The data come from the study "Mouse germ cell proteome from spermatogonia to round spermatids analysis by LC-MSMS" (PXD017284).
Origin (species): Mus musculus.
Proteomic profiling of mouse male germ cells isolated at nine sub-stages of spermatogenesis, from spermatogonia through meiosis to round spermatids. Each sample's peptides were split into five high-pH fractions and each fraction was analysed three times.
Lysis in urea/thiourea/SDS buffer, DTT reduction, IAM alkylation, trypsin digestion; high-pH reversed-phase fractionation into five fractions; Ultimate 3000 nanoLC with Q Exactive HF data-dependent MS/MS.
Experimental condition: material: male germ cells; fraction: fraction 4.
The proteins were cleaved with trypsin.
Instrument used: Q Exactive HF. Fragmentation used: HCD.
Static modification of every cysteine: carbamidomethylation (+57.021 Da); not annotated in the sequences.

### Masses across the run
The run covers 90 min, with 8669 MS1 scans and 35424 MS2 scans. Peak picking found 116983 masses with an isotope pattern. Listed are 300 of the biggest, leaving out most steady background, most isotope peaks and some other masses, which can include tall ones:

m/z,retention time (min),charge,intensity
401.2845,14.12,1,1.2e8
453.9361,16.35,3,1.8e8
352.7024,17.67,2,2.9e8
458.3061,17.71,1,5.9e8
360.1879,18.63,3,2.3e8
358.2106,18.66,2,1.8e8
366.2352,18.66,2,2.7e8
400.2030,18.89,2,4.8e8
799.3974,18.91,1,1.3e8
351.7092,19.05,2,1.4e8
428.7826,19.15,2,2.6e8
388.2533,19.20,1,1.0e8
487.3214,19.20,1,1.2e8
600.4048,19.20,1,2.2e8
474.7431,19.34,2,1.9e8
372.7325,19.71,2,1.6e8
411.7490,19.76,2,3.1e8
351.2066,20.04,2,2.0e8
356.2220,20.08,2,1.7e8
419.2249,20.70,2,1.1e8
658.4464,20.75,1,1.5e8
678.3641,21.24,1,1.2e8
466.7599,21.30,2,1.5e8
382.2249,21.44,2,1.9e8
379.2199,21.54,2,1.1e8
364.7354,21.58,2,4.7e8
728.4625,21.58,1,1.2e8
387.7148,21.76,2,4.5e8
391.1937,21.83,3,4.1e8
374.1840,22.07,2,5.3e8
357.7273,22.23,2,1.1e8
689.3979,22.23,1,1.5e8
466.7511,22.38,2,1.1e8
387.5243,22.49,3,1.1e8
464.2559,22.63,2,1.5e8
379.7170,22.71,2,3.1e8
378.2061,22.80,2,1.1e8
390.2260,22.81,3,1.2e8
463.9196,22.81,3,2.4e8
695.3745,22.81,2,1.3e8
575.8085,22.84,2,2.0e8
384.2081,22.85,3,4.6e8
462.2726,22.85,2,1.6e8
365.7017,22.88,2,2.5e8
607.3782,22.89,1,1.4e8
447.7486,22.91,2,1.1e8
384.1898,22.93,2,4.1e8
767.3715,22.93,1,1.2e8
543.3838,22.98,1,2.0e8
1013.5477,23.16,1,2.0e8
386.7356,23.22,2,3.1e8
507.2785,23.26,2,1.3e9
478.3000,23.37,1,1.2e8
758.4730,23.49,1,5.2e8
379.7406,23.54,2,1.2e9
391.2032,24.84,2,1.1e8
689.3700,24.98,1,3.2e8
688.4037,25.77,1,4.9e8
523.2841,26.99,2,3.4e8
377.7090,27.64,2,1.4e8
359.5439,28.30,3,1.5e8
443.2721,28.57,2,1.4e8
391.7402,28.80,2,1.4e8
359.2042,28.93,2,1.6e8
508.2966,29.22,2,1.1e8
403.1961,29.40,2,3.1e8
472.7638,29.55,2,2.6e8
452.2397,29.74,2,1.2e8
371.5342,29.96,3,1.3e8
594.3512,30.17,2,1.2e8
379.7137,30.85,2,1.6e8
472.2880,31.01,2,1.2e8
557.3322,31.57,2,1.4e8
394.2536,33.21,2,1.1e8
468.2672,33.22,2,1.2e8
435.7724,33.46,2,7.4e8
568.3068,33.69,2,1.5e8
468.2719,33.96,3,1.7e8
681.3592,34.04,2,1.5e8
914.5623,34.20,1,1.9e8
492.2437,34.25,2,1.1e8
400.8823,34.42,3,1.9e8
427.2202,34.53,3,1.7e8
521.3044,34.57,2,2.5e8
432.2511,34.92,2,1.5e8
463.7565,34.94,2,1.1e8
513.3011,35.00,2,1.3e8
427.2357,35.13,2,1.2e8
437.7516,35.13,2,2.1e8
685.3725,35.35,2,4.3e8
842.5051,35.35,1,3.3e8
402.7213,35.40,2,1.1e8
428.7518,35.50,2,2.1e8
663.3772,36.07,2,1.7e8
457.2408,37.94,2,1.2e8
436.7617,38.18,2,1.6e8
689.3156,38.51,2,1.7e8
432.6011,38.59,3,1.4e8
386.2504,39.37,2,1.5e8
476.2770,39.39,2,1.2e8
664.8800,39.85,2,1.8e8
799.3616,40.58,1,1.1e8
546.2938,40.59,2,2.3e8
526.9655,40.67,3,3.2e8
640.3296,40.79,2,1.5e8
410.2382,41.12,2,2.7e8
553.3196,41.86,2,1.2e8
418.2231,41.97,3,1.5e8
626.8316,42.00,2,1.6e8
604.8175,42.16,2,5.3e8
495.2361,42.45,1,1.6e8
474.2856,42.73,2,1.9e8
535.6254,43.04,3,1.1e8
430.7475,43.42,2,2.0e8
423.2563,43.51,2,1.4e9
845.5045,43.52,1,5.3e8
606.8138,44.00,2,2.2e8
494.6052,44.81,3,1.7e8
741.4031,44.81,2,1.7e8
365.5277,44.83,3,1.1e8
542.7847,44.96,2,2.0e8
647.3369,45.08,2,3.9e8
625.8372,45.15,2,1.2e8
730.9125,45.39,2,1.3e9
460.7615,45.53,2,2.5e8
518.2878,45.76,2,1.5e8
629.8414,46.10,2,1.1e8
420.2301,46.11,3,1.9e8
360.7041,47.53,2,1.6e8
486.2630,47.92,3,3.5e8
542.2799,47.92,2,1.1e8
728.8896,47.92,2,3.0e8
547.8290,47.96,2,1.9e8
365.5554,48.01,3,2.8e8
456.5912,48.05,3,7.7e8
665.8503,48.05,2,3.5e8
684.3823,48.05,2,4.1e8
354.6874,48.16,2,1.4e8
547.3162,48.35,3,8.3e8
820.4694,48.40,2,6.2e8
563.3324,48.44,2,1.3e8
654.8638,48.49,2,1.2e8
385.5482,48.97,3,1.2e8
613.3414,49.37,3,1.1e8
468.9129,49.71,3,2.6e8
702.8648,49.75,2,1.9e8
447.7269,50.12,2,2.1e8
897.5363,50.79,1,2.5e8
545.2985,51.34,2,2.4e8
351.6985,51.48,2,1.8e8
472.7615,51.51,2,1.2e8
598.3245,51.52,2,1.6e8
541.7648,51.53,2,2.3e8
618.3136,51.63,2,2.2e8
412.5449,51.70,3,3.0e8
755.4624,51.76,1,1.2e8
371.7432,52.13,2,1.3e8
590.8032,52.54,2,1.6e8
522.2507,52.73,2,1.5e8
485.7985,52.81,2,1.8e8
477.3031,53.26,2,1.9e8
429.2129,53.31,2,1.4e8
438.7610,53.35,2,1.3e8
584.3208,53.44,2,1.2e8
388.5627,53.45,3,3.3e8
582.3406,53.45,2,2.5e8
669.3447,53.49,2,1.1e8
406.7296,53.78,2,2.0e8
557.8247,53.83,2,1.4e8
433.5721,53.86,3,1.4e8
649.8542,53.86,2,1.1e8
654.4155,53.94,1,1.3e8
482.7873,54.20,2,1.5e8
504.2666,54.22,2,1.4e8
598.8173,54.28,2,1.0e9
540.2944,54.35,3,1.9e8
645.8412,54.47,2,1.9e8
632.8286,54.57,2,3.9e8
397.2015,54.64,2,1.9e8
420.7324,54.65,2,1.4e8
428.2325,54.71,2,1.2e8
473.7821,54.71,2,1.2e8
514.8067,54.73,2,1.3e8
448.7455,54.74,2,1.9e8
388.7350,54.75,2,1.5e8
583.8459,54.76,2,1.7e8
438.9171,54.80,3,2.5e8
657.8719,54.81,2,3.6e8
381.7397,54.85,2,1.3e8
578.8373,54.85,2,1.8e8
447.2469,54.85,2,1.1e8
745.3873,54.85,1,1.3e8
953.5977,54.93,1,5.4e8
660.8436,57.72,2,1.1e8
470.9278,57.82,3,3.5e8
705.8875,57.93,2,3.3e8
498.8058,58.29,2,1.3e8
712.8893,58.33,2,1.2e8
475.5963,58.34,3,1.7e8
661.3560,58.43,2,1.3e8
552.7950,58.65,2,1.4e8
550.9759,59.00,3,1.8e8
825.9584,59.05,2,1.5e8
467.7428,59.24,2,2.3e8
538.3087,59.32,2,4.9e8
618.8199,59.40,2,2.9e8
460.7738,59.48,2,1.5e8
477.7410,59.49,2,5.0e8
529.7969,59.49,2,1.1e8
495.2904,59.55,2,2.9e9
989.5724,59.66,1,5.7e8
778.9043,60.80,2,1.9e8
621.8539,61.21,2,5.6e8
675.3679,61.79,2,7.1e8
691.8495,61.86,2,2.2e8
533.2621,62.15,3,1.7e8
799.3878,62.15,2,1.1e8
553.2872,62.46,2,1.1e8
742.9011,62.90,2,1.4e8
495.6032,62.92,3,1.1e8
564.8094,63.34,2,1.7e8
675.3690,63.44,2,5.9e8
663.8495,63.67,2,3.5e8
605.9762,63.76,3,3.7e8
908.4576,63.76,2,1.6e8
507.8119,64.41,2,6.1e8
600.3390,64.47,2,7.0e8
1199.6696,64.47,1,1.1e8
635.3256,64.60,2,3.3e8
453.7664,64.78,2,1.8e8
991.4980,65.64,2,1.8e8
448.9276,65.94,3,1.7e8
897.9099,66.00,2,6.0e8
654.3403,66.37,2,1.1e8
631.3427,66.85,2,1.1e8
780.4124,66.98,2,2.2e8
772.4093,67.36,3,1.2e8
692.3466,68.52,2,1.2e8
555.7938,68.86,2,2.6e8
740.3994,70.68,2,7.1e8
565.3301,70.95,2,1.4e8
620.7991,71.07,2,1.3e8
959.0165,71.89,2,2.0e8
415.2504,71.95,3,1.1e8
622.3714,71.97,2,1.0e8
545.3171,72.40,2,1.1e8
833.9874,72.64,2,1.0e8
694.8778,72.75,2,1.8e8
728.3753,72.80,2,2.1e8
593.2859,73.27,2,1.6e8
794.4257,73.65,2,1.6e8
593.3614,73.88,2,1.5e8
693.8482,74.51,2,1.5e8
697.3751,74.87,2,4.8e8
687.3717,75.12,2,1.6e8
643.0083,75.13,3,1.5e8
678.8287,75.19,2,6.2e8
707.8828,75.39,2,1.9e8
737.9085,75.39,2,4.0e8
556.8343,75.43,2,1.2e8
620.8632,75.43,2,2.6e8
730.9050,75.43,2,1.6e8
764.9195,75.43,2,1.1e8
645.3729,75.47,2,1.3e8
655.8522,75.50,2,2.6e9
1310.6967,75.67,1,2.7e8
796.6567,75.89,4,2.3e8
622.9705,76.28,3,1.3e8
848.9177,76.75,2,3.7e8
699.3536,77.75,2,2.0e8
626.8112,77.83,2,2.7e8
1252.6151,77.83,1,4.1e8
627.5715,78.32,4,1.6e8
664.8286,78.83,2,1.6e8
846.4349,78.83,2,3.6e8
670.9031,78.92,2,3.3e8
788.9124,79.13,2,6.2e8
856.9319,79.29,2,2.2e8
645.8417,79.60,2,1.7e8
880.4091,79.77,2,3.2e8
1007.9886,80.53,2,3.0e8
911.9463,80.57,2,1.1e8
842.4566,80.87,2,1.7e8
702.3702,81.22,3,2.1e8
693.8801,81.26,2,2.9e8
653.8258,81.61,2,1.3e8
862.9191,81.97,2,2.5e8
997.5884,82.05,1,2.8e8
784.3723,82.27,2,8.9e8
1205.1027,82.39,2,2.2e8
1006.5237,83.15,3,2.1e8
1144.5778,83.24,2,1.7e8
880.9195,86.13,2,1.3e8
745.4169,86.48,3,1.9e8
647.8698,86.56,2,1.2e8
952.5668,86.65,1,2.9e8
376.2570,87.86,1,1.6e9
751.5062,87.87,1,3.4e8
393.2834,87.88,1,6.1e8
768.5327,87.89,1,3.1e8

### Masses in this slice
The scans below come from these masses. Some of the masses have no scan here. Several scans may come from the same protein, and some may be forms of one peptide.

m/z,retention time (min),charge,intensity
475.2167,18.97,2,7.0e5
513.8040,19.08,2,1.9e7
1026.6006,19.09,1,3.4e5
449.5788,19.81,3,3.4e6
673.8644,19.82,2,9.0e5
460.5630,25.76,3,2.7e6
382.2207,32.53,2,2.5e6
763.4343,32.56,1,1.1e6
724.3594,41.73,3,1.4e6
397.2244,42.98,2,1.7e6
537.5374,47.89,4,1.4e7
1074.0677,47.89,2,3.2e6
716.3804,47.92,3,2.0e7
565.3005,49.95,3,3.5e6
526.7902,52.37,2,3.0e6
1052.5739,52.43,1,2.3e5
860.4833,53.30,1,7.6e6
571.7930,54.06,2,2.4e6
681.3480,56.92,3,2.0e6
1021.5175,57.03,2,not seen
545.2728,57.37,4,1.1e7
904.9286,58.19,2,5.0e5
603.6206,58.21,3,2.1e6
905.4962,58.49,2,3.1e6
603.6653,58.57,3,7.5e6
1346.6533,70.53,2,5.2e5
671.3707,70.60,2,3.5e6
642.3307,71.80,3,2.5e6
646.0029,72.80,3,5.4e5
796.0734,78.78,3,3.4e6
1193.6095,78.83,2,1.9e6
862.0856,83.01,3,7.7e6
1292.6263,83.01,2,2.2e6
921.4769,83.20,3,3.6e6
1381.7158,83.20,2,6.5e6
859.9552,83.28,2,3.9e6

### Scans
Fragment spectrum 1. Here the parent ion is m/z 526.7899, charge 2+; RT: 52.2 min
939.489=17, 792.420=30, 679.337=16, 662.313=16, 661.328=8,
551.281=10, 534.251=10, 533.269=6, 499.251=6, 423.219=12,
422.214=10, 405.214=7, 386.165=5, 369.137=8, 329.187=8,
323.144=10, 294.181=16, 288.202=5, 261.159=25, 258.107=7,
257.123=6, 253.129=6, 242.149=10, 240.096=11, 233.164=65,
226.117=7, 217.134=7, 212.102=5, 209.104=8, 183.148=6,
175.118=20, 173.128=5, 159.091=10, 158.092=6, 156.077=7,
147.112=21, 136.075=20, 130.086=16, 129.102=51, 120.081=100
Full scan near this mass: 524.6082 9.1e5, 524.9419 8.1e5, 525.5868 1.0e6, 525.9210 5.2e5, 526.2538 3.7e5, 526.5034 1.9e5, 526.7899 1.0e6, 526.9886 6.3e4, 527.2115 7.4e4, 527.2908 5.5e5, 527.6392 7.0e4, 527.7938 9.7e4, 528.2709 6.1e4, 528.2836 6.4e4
Peptide candidates: {"IFIQQEFK": 0.99}
Protein: Tripartite motif-containing protein 44 (Trim44, Q9QXA7)
Peak labels:
mz,ion
147.11,y(1)
294.18,y(2)
423.22,y(3)
551.28,y(4)
679.34,y(5)
792.42,y(6)
939.49,y(7)
261.16,b(2)
129.10,y(1)-H2O
130.09,y(1)-NH3
405.21,y(3)-H2O
533.27,y(4)-H2O
534.25,y(4)-NH3
661.33,y(5)-H2O
662.31,y(5)-NH3
233.16,a(2)
240.10,int. QE-H2O
242.15,int. IQ
257.12,int. QQ
258.11,int. QE
386.17,int. QQE
499.25,int. IQQE
120.08,imm F

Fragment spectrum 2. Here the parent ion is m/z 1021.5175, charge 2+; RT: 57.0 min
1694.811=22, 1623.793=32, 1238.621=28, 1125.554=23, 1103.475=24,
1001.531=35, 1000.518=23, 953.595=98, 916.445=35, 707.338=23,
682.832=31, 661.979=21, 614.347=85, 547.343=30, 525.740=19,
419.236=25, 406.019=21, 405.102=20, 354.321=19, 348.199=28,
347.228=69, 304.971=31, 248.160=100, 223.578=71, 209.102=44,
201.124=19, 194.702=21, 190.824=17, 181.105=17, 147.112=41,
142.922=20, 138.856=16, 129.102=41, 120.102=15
Peptide candidates: {"LPHAGEAQLSGTMAMTVVTK": 0.90}
Protein: Phosphofurin acidic cluster sorting protein 1 (Pacs1, Q8K212)
Peak labels:
mz,ion
147.11,y(1)
248.16,y(2)
347.23,y(3)
547.34,y(5)
1125.55,y(11)
1238.62,y(12)
1623.79,y(16)
1694.81,y(17)
916.45,y(18)²⁺
348.20,b(3)
419.24,b(4)
682.83,b(14)²⁺
129.10,y(1)-H2O

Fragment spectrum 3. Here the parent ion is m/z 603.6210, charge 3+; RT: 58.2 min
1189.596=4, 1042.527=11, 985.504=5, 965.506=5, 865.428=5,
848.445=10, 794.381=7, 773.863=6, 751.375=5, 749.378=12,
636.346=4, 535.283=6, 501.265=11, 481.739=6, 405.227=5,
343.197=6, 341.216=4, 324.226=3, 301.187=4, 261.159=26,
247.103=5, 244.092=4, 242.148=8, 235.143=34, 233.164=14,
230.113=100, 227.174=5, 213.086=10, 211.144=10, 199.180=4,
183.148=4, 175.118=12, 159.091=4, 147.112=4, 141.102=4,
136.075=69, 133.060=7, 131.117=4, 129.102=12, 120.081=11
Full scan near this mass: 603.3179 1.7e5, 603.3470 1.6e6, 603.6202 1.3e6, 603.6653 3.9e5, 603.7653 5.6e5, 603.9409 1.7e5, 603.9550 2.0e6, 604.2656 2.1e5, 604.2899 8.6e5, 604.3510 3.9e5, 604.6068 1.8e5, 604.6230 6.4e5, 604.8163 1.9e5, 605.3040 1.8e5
Peptide candidates: {"YVGGDQFGHVNMVMVR": 0.99}
Protein: Protein ILRUN (Ilrun, Q3TT38)
Peak labels:
mz,ion
175.12,y(1)
405.23,y(3)
749.38,y(6)
848.45,y(7)
985.50,y(8)
1042.53,y(9)
1189.60,y(10)
773.86,y(14)²⁺
235.14,a(2)
120.08,imm F
136.08,imm Y

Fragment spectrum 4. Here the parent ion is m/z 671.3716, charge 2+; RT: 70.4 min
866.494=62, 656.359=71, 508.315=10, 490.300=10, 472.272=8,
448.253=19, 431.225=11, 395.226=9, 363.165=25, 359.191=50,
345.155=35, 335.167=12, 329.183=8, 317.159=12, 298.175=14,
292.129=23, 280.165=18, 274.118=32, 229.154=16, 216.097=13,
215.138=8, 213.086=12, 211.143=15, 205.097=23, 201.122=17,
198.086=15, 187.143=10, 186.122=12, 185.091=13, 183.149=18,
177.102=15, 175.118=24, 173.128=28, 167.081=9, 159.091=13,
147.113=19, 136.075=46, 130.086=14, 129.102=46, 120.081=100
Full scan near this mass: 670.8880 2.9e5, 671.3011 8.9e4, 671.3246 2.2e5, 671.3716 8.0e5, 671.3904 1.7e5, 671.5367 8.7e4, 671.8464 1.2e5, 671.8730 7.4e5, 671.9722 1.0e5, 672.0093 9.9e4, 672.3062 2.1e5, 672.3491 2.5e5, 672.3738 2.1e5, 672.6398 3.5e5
Peptide candidates: {"FGSAIPIPSLPDK": 0.99}
Protein: Sorting nexin-9 (Snx9, Q91VH2)
Peak labels:
mz,ion
147.11,y(1)
359.19,y(3)
472.27,y(4)
656.36,y(6)
866.49,y(8)
205.10,b(2)
292.13,b(3)
363.17,b(4)
129.10,y(1)-H2O
130.09,y(1)-NH3
274.12,b(3)-H2O
345.16,b(4)-H2O
177.10,a(2)
335.17,a(4)
167.08,int. PS-H2O
173.13,int. SL-CO
183.15,int. IP-CO
185.09,int. PS
198.09,int. GSA-H2O
201.12,int. SL
211.14,int. IP
213.09,int. PD
216.10,int. GSA
280.17,int. IPS-H2O
298.18,int. IPS
329.18,int. GSAI
395.23,int. PIPS
508.32,int. PIPSL
120.08,imm F

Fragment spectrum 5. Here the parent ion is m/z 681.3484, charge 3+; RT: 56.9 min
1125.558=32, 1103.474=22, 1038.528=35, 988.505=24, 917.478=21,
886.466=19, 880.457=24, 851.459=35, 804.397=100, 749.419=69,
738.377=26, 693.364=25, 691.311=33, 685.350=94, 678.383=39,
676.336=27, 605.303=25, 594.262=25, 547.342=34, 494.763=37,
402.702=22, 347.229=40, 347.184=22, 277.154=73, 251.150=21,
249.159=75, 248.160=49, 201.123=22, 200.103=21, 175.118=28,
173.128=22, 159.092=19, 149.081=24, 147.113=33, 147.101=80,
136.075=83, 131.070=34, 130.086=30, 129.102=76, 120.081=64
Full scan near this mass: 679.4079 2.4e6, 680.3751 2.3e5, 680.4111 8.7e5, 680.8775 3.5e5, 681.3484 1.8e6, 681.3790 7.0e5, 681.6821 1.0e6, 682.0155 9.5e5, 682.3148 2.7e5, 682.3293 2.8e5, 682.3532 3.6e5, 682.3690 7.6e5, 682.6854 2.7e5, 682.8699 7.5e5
The same neutral mass as scan 2, in a different charge state and at about the same time. The peaks in common include that scan's y(1), y(2), y(3), y(5) and y(11).
Peptide candidates: {"LPHAGEAQLSGTMAMTVVTK": 0.99}
Protein: Phosphofurin acidic cluster sorting protein 1 (Pacs1, Q8K212)
Peak labels:
mz,ion
147.11,y(1)
248.16,y(2)
347.23,y(3)
547.34,y(5)
678.38,y(6)
749.42,y(7)
880.46,y(8)
1038.53,y(10)
1125.56,y(11)
605.30,b(6)
676.34,b(7)
804.40,b(8)
402.70,b(8)²⁺
917.48,b(9)
129.10,y(1)-H2O
130.09,y(1)-NH3

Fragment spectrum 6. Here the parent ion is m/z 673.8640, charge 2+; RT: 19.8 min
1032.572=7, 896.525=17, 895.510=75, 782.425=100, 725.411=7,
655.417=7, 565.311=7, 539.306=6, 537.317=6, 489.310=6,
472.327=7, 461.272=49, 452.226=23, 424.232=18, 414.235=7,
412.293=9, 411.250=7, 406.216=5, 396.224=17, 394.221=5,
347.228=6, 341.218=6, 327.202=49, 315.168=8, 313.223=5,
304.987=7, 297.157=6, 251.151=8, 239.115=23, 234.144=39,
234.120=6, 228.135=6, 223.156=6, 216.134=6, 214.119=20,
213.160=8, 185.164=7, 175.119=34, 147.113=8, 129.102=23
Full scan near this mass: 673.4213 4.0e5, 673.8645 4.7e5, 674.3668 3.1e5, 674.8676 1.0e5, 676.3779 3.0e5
Peptide candidates: {"VNTHLGSVQHVR": 0.99}
Protein: tRNA (cytosine(72)-C(5))-methyltransferase NSUN6 (Nsun6, Q7TS68)
Peak labels:
mz,ion
175.12,y(1)
411.25,y(3)
539.31,y(4)
725.41,y(6)
782.43,y(7)
895.51,y(8)
1032.57,y(9)
214.12,b(2)
315.17,b(3)
452.23,b(4)
565.31,b(5)
394.22,y(3)-NH3
297.16,b(3)-H2O
424.23,a(4)
537.32,a(5)
223.16,int. HL-CO
228.14,int. VQ
239.12,int. TH
251.15,int. HL

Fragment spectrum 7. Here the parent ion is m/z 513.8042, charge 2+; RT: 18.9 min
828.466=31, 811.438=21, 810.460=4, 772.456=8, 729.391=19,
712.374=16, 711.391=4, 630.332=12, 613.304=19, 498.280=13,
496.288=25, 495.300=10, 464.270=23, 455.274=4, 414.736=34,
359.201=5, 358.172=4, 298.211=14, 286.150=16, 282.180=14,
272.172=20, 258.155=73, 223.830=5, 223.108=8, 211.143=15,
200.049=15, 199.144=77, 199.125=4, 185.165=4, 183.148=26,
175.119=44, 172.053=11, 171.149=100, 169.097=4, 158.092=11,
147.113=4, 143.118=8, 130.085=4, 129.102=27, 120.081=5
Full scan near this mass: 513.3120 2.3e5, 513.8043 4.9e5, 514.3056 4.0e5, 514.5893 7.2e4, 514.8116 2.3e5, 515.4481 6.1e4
Peptide candidates: {"VVVVDSRPR": 0.99}
Protein: Translation initiation factor eIF2B subunit delta (Eif2b4, Q61749)
Peak labels:
mz,ion
175.12,y(1)
272.17,y(2)
258.16,y(4)²⁺
630.33,y(5)
729.39,y(6)
828.47,y(7)
414.74,y(7)²⁺
464.27,y(8)²⁺
199.14,b(2)
298.21,b(3)
158.09,y(1)-NH3
498.28,y(4)-NH3
613.30,y(5)-NH3
711.39,y(6)-H2O
712.37,y(6)-NH3
810.46,y(7)-H2O
811.44,y(7)-NH3
171.15,a(2)

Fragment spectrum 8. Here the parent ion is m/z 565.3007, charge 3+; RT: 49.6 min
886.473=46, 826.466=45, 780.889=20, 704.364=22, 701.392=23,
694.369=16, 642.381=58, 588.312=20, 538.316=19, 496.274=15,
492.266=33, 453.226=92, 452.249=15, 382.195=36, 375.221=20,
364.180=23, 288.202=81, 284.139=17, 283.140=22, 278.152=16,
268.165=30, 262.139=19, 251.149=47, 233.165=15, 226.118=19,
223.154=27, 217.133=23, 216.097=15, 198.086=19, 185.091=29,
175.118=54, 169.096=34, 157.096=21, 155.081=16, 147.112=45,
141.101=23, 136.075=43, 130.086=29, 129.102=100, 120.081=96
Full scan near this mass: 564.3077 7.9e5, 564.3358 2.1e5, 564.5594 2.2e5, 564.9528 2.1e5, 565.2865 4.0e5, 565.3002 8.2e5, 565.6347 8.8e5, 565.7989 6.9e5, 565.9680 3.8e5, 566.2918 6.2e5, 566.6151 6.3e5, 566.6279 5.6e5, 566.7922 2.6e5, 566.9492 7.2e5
Peptide candidates: {"HLMALQSSPSPAVLDK": 0.99}
Protein: ATPase PAAT (Paat, Q9D2Q3)
Peak labels:
mz,ion
147.11,y(1)
262.14,y(2)
375.22,y(3)
642.38,y(6)
826.47,y(8)
251.15,b(2)
453.23,b(4)
694.37,b(6)
129.10,y(1)-H2O
130.09,y(1)-NH3
364.18,b(3)-H2O
223.15,a(2)
268.17,int. PAV
452.25,int. PSPAV
496.27,int. PAVLD

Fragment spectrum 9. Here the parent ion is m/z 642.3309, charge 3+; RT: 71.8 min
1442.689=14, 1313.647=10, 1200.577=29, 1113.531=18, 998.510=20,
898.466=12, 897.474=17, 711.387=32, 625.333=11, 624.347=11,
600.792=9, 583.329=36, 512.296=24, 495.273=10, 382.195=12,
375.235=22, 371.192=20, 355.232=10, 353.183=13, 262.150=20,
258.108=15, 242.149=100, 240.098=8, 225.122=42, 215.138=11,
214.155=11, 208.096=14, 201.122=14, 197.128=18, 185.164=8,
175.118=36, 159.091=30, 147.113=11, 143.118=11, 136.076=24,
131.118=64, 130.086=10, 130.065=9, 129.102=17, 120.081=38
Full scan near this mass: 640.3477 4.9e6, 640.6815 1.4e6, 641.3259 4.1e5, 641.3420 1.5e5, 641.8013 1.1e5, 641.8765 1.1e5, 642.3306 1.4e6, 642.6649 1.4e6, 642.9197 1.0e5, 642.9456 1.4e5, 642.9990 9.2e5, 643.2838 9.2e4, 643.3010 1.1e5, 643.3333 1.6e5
Peptide candidates: {"LQLQELSDTWQAHLSR": 0.99}
Protein: Ecotropic viral integration site 5 like (Evi5l, H3BKQ3)
Peak labels:
mz,ion
175.12,y(1)
262.15,y(2)
375.24,y(3)
512.30,y(4)
583.33,y(5)
711.39,y(6)
897.47,y(7)
998.51,y(8)
1113.53,y(9)
1200.58,y(10)
600.79,y(10)²⁺
1313.65,y(11)
1442.69,y(12)
242.15,b(2)
355.23,b(3)
495.27,y(4)-NH3
225.12,b(2)-NH3
214.16,a(2)
201.12,int. LS
240.10,int. QE-H2O
258.11,int. QE
353.18,int. LQE-H2O
371.19,int. LQE
159.09,imm W

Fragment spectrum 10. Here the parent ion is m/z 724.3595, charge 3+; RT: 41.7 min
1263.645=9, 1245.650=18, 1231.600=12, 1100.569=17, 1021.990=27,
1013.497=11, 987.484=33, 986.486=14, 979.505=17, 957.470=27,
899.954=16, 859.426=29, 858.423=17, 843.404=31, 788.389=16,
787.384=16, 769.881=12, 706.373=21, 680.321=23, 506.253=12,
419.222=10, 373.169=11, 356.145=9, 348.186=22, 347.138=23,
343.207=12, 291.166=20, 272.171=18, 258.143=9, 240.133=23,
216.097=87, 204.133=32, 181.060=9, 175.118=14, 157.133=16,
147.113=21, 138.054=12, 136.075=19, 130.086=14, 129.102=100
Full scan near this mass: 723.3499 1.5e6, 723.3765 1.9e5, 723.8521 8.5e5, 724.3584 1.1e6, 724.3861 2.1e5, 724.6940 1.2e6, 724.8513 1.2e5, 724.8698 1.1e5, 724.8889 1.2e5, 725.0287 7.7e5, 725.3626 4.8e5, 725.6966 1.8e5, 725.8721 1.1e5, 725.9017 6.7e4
Peptide candidates: {"KEDLFGRPSQGLYSSSAGSGK": 0.99}
Protein: E3 ubiquitin-protein ligase UBR5 (Ubr5, Q80TP3)
Peak labels:
mz,ion
147.11,y(1)
204.13,y(2)
291.17,y(3)
348.19,y(4)
419.22,y(5)
506.25,y(6)
680.32,y(8)
1013.50,y(11)
769.88,y(16)²⁺
843.40,y(17)²⁺
899.95,y(18)²⁺
957.47,y(19)²⁺
1021.99,y(20)²⁺
258.14,b(2)
373.17,b(3)
129.10,y(1)-H2O
130.09,y(1)-NH3
240.13,b(2)-H2O
356.15,b(3)-NH3
216.10,int. SQ
136.08,imm Y

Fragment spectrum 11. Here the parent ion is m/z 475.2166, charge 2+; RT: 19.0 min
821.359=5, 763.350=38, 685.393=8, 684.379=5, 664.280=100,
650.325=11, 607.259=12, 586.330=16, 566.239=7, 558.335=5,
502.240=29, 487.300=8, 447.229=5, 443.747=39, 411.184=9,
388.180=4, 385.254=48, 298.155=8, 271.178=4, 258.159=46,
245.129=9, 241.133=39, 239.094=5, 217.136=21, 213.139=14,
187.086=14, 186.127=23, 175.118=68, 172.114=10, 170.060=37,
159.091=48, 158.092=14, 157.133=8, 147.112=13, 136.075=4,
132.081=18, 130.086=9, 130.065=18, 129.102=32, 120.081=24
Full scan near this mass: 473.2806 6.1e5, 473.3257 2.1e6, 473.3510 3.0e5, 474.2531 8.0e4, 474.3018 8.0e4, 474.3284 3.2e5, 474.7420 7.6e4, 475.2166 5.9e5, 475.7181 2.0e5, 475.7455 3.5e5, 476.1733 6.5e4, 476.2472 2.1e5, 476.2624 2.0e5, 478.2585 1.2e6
Peptide candidates: {"WVGCQGSR": 0.99}
Protein: Sulfhydryl oxidase 2 (Qsox2, Q3TMX7)
Peak labels:
mz,ion
175.12,y(1)
447.23,y(4)
607.26,y(5)
664.28,y(6)
763.35,y(7)
158.09,y(1)-NH3
258.16,a(2)
159.09,imm W

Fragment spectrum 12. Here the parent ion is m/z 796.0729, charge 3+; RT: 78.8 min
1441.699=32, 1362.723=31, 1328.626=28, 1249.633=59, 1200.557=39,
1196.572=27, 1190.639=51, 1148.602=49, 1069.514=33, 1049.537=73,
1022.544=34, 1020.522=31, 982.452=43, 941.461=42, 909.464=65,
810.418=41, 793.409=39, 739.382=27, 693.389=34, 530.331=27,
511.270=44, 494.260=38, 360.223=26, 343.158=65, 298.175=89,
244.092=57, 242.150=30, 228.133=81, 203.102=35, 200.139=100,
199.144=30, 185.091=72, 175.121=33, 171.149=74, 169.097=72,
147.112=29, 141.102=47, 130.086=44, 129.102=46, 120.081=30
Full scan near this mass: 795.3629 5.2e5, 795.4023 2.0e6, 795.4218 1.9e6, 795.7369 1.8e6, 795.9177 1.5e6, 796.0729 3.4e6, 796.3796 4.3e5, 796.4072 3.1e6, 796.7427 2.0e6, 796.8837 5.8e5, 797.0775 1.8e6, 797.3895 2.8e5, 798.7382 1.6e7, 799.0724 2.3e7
Peptide candidates: {"KYTLTMEDLTPALSEYGINVK": 0.90}
Protein: Transcription initiation factor TFIID subunit 10 (Taf10, Q8K0H5)
Peak labels:
mz,ion
147.11,y(1)
360.22,y(3)
530.33,y(5)
693.39,y(6)
909.46,y(8)
1022.54,y(9)
1190.64,y(11)
982.45,b(8)
1196.57,b(10)
739.38,b(13)²⁺
129.10,y(1)-H2O
130.09,y(1)-NH3

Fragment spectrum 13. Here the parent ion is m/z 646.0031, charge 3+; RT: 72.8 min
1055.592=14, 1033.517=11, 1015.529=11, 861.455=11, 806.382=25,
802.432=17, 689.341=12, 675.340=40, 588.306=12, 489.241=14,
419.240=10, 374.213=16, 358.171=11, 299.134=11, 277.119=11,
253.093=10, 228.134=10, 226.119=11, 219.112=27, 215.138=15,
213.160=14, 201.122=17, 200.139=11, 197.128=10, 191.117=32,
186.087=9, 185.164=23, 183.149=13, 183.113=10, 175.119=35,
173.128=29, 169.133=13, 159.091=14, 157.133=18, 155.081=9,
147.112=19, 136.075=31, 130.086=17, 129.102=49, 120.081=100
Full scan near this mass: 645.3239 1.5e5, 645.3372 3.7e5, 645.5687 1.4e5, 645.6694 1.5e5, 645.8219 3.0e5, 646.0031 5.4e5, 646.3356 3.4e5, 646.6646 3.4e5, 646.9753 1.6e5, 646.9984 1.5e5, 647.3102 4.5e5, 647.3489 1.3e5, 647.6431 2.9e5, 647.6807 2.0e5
Peptide candidates: {"KSSTVGEIVNLMSVDAQR isolated at M+2": 0.99}
Protein: Multidrug resistance-associated protein 1 (Abcc1, O35379)
Peak labels:
mz,ion
175.12,y(1)
374.21,y(3)
489.24,y(4)
588.31,y(5)
675.34,y(6)
806.38,y(7)
1033.52,y(9)
689.34,b(7)
802.43,b(8)
1015.53,b(10)

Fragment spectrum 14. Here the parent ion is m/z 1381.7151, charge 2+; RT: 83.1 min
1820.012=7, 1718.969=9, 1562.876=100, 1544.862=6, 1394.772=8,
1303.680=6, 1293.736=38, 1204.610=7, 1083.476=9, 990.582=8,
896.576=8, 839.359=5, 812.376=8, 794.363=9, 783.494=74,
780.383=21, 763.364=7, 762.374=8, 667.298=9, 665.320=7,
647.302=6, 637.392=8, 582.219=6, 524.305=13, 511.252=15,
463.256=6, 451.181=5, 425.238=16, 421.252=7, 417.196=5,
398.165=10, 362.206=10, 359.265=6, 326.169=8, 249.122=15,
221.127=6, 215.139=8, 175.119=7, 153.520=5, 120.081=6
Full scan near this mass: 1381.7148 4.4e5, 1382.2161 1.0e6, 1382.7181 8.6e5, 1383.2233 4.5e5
Peptide candidates: {"TFITSDFMTGVPATPGNEIPVEVVLK": 0.99}
Protein: GMP synthase [glutamine-hydrolyzing] (Gmps, Q3THK7)
Peak labels:
mz,ion
359.27,y(3)
783.49,y(7)
896.58,y(8)
1293.74,y(12)
1394.77,y(13)
1562.88,y(15)
1718.97,y(17)
1820.01,y(18)
249.12,b(2)
362.21,b(3)
463.26,b(4)
665.32,b(6)
812.38,b(7)
1544.86,y(15)-H2O
647.30,b(6)-H2O
794.36,b(7)-H2O
1083.48,b(10)-H2O
221.13,a(2)
215.14,int. IT
326.17,int. PVE
398.17,int. PGNE
417.20,int. ITSD
425.24,int. PVEV
451.18,int. TSDF
511.25,int. PGNEI
524.31,int. PVEVV
637.39,int. PVEVVL
120.08,imm F

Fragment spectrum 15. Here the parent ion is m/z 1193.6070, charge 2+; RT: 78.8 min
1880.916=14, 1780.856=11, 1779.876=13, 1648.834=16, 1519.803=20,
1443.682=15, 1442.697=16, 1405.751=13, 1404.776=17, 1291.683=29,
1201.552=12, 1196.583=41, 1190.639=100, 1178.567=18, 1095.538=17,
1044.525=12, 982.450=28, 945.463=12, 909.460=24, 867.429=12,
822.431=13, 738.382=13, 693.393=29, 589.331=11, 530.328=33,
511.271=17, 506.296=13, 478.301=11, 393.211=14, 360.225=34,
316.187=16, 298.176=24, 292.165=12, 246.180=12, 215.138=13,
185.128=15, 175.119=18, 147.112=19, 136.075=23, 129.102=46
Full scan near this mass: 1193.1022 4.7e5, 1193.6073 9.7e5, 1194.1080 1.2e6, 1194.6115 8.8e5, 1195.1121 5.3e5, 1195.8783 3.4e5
Same neutral mass as scan 12, in a different charge state and at about the same time. Recurring here: scan 12's b(8), b(10), y(1), y(3), y(5), y(6), y(8) and y(11).
Peptide candidates: {"KYTLTMEDLTPALSEYGINVK": 0.99}
Protein: Transcription initiation factor TFIID subunit 10 (Taf10, Q8K0H5)
Peak labels:
mz,ion
147.11,y(1)
246.18,y(2)
360.23,y(3)
530.33,y(5)
693.39,y(6)
822.43,y(7)
909.46,y(8)
1190.64,y(11)
1291.68,y(12)
1404.78,y(13)
1519.80,y(14)
1648.83,y(15)
1779.88,y(16)
1880.92,y(17)
292.17,b(2)
393.21,b(3)
506.30,b(4)
738.38,b(6)
867.43,b(7)
982.45,b(8)
1095.54,b(9)
1196.58,b(10)
129.10,y(1)-H2O
589.33,b(5)-H2O
1178.57,b(10)-H2O
478.30,a(4)
185.13,int. AL
215.14,int. TL
298.18,int. TLT-H2O
316.19,int. TLT
136.08,imm Y

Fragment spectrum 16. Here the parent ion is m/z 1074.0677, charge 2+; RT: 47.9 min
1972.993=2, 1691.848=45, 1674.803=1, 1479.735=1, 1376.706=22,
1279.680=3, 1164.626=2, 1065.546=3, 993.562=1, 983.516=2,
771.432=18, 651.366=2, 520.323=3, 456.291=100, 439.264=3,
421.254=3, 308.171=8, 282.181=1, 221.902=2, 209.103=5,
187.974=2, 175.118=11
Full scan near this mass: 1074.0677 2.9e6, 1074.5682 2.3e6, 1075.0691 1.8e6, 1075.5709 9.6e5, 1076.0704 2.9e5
Peptide candidates: {"AHVIVMAATNRPN[Deamidated]SIDPALR": 0.90}
Protein: Transitional endoplasmic reticulum ATPase (Vcp, Q01853)
Peak labels:
mz,ion
175.12,y(1)
456.29,y(4)
771.43,y(7)
983.52,y(9)
209.10,b(2)
308.17,b(3)
421.25,b(4)
520.32,b(5)
651.37,b(6)
1164.63,b(11)
1376.71,b(13)
1691.85,b(16)
439.26,y(4)-NH3
282.18,int. PAL

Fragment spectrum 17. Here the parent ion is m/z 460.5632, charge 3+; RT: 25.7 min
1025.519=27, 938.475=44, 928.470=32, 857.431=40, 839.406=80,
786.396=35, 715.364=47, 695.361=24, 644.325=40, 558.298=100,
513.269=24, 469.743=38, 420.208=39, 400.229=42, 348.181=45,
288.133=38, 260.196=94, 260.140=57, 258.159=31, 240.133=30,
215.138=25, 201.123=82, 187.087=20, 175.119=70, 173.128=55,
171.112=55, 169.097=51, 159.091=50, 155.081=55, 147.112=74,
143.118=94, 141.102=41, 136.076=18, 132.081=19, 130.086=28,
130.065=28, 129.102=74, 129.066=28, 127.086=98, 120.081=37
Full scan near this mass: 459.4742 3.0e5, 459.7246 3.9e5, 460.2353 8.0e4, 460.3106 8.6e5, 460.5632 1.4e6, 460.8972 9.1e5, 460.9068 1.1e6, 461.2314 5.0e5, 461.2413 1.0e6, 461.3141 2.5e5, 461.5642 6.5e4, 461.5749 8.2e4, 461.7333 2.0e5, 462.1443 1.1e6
Peptide candidates: {"GPTWVGSHGTPQR": 0.99}
Protein: Thyroid receptor-interacting protein 6 (Trip6, Q9Z1Y4)
Peak labels:
mz,ion
175.12,y(1)
400.23,y(3)
558.30,y(5)
695.36,y(6)
348.18,y(6)²⁺
839.41,y(8)
420.21,y(8)²⁺
938.48,y(9)
469.74,y(9)²⁺
155.08,b(2)
127.09,a(2)
159.09,imm W
Likely interfering peptide: AVGQPAAAAGHFQR, 3+, precursor 460.91. Ions: b(2) 171.11, y(5) 644.33, y(6) 715.36, y(7) 786.40, y(8) 857.43, y(9) 928.47, y(10) 1025.52

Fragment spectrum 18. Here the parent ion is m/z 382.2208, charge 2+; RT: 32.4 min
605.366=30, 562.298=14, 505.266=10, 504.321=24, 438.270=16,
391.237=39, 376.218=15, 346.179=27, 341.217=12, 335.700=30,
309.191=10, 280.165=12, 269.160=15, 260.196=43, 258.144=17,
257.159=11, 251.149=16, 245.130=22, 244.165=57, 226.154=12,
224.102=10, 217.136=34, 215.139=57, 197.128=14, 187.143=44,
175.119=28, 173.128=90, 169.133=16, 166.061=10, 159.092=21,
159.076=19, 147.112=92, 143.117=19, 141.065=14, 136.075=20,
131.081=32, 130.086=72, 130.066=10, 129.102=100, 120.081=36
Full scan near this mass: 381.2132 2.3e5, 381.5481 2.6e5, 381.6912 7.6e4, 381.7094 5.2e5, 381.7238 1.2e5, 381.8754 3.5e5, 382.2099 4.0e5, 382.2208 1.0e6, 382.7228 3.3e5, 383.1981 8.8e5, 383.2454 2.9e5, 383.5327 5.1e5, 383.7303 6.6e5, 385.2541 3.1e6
Peptide candidates: {"GTTLMIK": 0.98}
Protein: Trafficking protein particle complex subunit 5 (Trappc5, Q9CQA1)
Peak labels:
mz,ion
147.11,y(1)
260.20,y(2)
391.24,y(3)
504.32,y(4)
605.37,y(5)
159.08,b(2)
129.10,y(1)-H2O
130.09,y(1)-NH3
141.07,b(2)-H2O
131.08,a(2)
346.18,int. TLM

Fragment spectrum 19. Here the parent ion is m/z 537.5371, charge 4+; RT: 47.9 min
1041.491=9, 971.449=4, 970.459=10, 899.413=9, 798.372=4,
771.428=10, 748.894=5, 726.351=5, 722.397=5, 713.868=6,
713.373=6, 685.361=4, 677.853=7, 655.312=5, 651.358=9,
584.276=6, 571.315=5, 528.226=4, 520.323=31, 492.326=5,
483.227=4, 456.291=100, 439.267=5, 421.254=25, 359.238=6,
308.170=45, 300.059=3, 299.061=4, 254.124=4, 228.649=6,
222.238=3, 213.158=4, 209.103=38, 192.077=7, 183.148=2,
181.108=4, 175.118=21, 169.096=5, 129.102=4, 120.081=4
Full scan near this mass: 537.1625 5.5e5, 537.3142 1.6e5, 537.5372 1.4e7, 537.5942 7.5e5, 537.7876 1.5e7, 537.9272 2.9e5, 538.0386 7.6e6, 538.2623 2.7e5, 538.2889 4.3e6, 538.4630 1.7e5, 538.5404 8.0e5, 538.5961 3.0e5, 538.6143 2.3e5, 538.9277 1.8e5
The same neutral mass as scan 16, at another charge and at about the same time. Recurring here: scan 16's b(2), b(3), b(4), b(5), b(6), y(1), y(4) and y(7).
Peptide candidates: {"AHVIVMAATNRPN[Deamidated]SIDPALR": 0.50, "AHVIVMAATN[Deamidated]RPNSIDPALR": 0.45}
Protein: Transitional endoplasmic reticulum ATPase (Vcp, Q01853)
Peak labels for the first candidate:
mz,ion
175.12,y(1)
359.24,y(3)
456.29,y(4)
228.65,y(4)²⁺
571.32,y(5)
771.43,y(7)
677.85,y(12)²⁺
713.37,y(13)²⁺
748.89,y(14)²⁺
209.10,b(2)
308.17,b(3)
421.25,b(4)
520.32,b(5)
651.36,b(6)
722.40,b(7)
439.27,y(4)-NH3
181.11,a(2)
492.33,a(5)
169.10,int. PA
213.16,int. VI
483.23,int. NRPN[Deamidated]
528.23,int. PN[Deamidated]SID
713.87,y(13)²⁺+i

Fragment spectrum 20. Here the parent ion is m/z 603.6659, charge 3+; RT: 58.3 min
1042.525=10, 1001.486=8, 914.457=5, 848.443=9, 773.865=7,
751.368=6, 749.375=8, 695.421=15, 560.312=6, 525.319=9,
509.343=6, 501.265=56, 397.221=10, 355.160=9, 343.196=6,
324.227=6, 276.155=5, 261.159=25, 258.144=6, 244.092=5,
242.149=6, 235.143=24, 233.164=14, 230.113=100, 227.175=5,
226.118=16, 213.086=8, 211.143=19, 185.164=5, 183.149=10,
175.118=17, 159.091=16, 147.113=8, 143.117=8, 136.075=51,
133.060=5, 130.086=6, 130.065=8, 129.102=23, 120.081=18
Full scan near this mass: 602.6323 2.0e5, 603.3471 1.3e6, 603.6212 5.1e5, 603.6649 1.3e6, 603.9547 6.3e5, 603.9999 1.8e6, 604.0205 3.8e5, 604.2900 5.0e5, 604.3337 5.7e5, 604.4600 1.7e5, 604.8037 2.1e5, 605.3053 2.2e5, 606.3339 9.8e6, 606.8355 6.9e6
Peptide candidates: {"GIKPIWISGENIPQEK": 0.90}
Protein: Programmed cell death protein 2 (Pdcd2, P46718)
Peak labels:
mz,ion
147.11,y(1)
276.16,y(2)
501.27,y(4)
914.46,y(8)
1001.49,y(9)
509.34,b(5)
695.42,b(6)
129.10,y(1)-H2O
130.09,y(1)-NH3
258.14,y(2)-H2O
143.12,a(2)
355.16,int. PQE
397.22,int. PIW
525.32,int. KPIW
159.09,imm W

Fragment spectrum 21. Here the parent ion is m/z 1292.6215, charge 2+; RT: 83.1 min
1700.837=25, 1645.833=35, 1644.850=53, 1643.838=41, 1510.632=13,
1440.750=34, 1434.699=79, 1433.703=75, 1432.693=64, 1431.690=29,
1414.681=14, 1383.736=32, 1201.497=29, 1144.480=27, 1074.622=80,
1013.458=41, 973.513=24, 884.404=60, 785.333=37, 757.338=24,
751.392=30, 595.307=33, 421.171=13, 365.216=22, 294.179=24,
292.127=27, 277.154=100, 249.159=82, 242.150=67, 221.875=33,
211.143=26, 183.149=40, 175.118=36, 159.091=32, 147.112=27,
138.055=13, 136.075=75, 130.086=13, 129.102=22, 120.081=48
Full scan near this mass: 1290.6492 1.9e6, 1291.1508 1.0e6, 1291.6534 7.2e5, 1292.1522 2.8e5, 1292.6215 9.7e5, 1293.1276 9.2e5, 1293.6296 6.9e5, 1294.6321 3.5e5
Peptide candidates: {"SSWWTHVEMGPPDPILGVTEAFK": 0.99}
Protein: Aspartate aminotransferase, mitochondrial (Got2, P05202)
Peak labels:
mz,ion
147.11,y(1)
294.18,y(2)
365.22,y(3)
595.31,y(5)
751.39,y(7)
1074.62,y(10)
1383.74,y(13)
1440.75,y(14)
1700.84,y(16)
785.33,b(6)
884.40,b(7)
1013.46,b(8)
1144.48,b(9)
1201.50,b(10)
1510.63,b(13)
129.10,y(1)-H2O
130.09,y(1)-NH3
277.15,y(2)-NH3
757.34,a(6)
183.15,int. PI-CO
211.14,int. PI
120.08,imm F
159.09,imm W

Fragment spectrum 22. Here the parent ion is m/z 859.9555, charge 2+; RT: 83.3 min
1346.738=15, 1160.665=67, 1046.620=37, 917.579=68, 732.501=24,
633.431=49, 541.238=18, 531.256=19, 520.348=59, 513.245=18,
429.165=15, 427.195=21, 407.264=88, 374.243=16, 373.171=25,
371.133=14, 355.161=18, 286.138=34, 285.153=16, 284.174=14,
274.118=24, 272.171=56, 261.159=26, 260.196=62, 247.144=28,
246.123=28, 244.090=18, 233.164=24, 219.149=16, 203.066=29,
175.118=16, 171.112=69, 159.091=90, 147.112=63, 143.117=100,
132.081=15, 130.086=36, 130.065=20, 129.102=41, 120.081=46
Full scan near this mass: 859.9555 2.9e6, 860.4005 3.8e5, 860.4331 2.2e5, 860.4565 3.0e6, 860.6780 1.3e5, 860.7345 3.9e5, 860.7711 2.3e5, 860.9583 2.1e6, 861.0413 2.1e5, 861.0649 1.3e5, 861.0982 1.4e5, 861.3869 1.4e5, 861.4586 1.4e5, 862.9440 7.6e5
Peptide candidates: {"GLDSWNEGQVLLFLK": 0.99}
Protein: Sulfhydryl oxidase 2 (Qsox2, Q3TMX7)
Peak labels:
mz,ion
147.11,y(1)
260.20,y(2)
407.26,y(3)
520.35,y(4)
633.43,y(5)
732.50,y(6)
917.58,y(8)
1046.62,y(9)
1160.67,y(10)
1346.74,y(11)
171.11,b(2)
286.14,b(3)
373.17,b(4)
129.10,y(1)-H2O
130.09,y(1)-NH3
355.16,b(4)-H2O
541.24,b(5)-H2O
143.12,a(2)
203.07,int. DS
233.16,int. LF-CO
244.09,int. NE
246.12,int. SW-CO
261.16,int. LF
274.12,int. SW
285.15,int. GQV
374.24,int. LLF
120.08,imm F
159.09,imm W

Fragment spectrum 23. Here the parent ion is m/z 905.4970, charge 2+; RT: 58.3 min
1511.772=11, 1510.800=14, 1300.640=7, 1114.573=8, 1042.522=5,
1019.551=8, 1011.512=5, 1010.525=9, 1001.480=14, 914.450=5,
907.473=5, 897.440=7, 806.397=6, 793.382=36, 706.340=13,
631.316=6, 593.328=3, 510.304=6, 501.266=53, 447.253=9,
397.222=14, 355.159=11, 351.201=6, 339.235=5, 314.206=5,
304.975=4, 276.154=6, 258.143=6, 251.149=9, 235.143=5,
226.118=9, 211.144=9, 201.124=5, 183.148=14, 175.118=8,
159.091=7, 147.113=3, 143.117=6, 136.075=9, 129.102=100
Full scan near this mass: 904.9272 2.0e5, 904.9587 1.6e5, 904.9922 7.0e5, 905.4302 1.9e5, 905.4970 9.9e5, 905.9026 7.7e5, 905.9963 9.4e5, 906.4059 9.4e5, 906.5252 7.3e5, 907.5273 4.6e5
Peptide candidates: {"GIKPIWISGENIPQEK isolated at M+1": 0.99}
Protein: Programmed cell death protein 2 (Pdcd2, P46718)
Peak labels:
mz,ion
147.11,y(1)
276.15,y(2)
501.27,y(4)
914.45,y(8)
1001.48,y(9)
1114.57,y(10)
1300.64,y(11)
1510.80,y(13)
129.10,y(1)-H2O
258.14,y(2)-H2O
897.44,y(8)-NH3
143.12,a(2)
339.24,int. IKP
355.16,int. PQE
397.22,int. PIW
510.30,int. PIWI
159.09,imm W

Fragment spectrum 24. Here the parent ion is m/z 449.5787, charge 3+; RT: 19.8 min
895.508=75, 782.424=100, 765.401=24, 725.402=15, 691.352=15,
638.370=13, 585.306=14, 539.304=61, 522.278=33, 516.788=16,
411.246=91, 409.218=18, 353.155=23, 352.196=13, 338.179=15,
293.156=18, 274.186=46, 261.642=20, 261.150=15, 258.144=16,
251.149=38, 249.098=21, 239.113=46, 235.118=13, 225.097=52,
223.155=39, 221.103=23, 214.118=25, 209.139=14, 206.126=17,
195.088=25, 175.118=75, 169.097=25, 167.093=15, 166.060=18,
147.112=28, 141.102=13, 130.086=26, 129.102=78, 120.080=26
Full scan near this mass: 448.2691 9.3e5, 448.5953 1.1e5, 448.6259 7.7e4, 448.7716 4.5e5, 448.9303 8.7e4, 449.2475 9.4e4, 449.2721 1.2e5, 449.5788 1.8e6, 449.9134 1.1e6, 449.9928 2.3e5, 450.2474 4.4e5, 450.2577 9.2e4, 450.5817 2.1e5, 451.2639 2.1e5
The same neutral mass as scan 6, at another charge and at about the same time. Shared peaks include that scan's b(2), y(1), y(3), y(4), y(6), y(7) and y(8).
Peptide candidates: {"VNTHLGSVQHVR": 0.99}
Protein: tRNA (cytosine(72)-C(5))-methyltransferase NSUN6 (Nsun6, Q7TS68)
Peak labels:
mz,ion
175.12,y(1)
274.19,y(2)
411.25,y(3)
206.13,y(3)²⁺
539.30,y(4)
638.37,y(5)
725.40,y(6)
782.42,y(7)
895.51,y(8)
516.79,y(9)²⁺
214.12,b(2)
522.28,y(4)-NH3
261.64,y(4)-NH3²⁺
765.40,y(7)-NH3
691.35,b(7)-H2O
221.10,int. TH-H2O
223.16,int. HL-CO
239.11,int. TH
251.15,int. HL
258.14,int. LGS
352.20,int. THL
353.16,int. NTH
409.22,int. THLG

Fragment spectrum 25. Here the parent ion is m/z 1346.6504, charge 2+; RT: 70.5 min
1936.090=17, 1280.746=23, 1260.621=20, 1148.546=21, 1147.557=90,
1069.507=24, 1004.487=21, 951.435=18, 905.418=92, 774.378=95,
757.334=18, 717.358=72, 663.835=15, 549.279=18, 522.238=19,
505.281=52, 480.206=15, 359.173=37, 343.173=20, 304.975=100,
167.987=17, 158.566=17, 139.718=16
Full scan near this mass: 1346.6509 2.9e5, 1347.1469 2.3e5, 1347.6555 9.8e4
Peptide candidates: {"VMQYVNGATTTHQLPVAEAMLTCR isolated at M+1": 0.90}
Protein: Phosphofurin acidic cluster sorting protein 1 (Pacs1, Q8K212)
Peak labels:
mz,ion
549.28,y(4)
951.44,y(8)
1147.56,y(10)
359.17,b(3)
522.24,b(4)
1148.55,b(11)-H2O

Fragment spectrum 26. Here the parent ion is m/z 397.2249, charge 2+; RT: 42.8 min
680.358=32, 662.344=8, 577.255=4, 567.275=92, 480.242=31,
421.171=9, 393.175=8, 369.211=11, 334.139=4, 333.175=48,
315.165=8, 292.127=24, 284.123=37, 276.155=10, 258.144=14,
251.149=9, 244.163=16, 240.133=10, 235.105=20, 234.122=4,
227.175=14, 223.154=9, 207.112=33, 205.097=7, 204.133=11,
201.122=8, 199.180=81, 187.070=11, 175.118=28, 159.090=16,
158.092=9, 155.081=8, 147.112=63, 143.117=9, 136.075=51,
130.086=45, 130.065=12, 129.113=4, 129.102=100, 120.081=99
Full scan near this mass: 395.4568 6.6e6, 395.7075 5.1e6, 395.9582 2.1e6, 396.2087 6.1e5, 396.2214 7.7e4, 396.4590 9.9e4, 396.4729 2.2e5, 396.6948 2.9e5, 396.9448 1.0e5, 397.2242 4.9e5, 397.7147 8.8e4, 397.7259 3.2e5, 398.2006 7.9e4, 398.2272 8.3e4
Peptide candidates: {"LLSFGEK": 0.99}
Protein: ATPase PAAT (Paat, Q9D2Q3)
Peak labels:
mz,ion
147.11,y(1)
276.16,y(2)
333.18,y(3)
480.24,y(4)
567.28,y(5)
680.36,y(6)
227.18,b(2)
129.10,y(1)-H2O
130.09,y(1)-NH3
258.14,y(2)-H2O
315.17,y(3)-H2O
662.34,y(6)-H2O
199.18,a(2)
187.07,int. GE
201.12,int. LS
205.10,int. FG
207.11,int. SF-CO
235.11,int. SF
292.13,int. SFG
334.14,int. FGE
421.17,int. SFGE
120.08,imm F

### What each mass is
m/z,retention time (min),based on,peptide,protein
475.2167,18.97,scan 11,WVGCQGSR,Qsox2
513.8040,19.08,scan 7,VVVVDSRPR,Eif2b4
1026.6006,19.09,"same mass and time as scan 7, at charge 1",VVVVDSRPR,Eif2b4
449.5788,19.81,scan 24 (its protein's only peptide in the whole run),VNTHLGSVQHVR,Nsun6 (rests on one peptide)
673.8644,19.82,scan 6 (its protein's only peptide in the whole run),VNTHLGSVQHVR,Nsun6 (rests on one peptide)
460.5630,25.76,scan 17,GPTWVGSHGTPQR,Trip6
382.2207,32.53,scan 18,GTTLMIK,Trappc5
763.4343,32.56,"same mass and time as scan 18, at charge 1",GTTLMIK,Trappc5
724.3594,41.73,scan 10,KEDLFGRPSQGLYSSSAGSGK,Ubr5
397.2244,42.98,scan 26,LLSFGEK,Paat
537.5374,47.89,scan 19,AHVIVMAATNRPN[Deamidated]SIDPALR (site uncertain),Vcp
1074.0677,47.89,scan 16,AHVIVMAATNRPN[Deamidated]SIDPALR,Vcp
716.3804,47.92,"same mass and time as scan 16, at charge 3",AHVIVMAATNRPN[Deamidated]SIDPALR,Vcp
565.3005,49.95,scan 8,HLMALQSSPSPAVLDK,Paat
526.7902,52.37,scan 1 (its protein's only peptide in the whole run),IFIQQEFK,Trim44 (rests on one peptide)
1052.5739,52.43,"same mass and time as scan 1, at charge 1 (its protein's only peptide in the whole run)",IFIQQEFK,Trim44 (rests on one peptide)
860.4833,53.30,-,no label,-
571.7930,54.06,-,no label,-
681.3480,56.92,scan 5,LPHAGEAQLSGTMAMTVVTK,Pacs1
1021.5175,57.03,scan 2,LPHAGEAQLSGTMAMTVVTK,Pacs1
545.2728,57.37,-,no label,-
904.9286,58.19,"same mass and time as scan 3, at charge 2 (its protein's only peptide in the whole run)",YVGGDQFGHVNMVMVR,Ilrun (rests on one peptide)
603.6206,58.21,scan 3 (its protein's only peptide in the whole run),YVGGDQFGHVNMVMVR,Ilrun (rests on one peptide)
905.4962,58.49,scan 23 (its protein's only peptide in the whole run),GIKPIWISGENIPQEK isolated at M+1,Pdcd2 (rests on one peptide)
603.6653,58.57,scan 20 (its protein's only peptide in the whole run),GIKPIWISGENIPQEK,Pdcd2 (rests on one peptide)
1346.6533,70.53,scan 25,VMQYVNGATTTHQLPVAEAMLTCR isolated at M+1,Pacs1
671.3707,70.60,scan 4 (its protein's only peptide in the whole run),FGSAIPIPSLPDK,Snx9 (rests on one peptide)
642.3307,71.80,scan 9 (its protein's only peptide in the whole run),LQLQELSDTWQAHLSR,Evi5l (rests on one peptide)
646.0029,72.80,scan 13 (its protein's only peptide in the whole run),KSSTVGEIVNLMSVDAQR isolated at M+2,Abcc1 (rests on one peptide)
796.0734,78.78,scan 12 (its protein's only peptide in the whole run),KYTLTMEDLTPALSEYGINVK,Taf10 (rests on one peptide)
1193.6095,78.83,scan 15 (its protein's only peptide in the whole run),KYTLTMEDLTPALSEYGINVK,Taf10 (rests on one peptide)
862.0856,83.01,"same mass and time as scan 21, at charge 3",SSWWTHVEMGPPDPILGVTEAFK,Got2
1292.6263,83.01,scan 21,SSWWTHVEMGPPDPILGVTEAFK,Got2
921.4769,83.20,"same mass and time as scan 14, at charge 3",TFITSDFMTGVPATPGNEIPVEVVLK,Gmps
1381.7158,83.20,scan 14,TFITSDFMTGVPATPGNEIPVEVVLK,Gmps
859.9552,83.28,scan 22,GLDSWNEGQVLLFLK,Qsox2

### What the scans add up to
- Scans 2, 5 and 25: 2 peptides of Phosphofurin acidic cluster sorting protein 1 (Pacs1, Q8K212). These scans cover residues 708-731 and 859-878 of its 961 residues.
- Scans 8 and 26: 2 peptides of ATPase PAAT (Paat, Q9D2Q3). These scans cover residues 148-154 and 236-251 of its 444 residues.
- Scans 11 and 22: 2 peptides of Sulfhydryl oxidase 2 (Qsox2, Q3TMX7). These scans cover residues 409-416 and 539-553 of its 692 residues.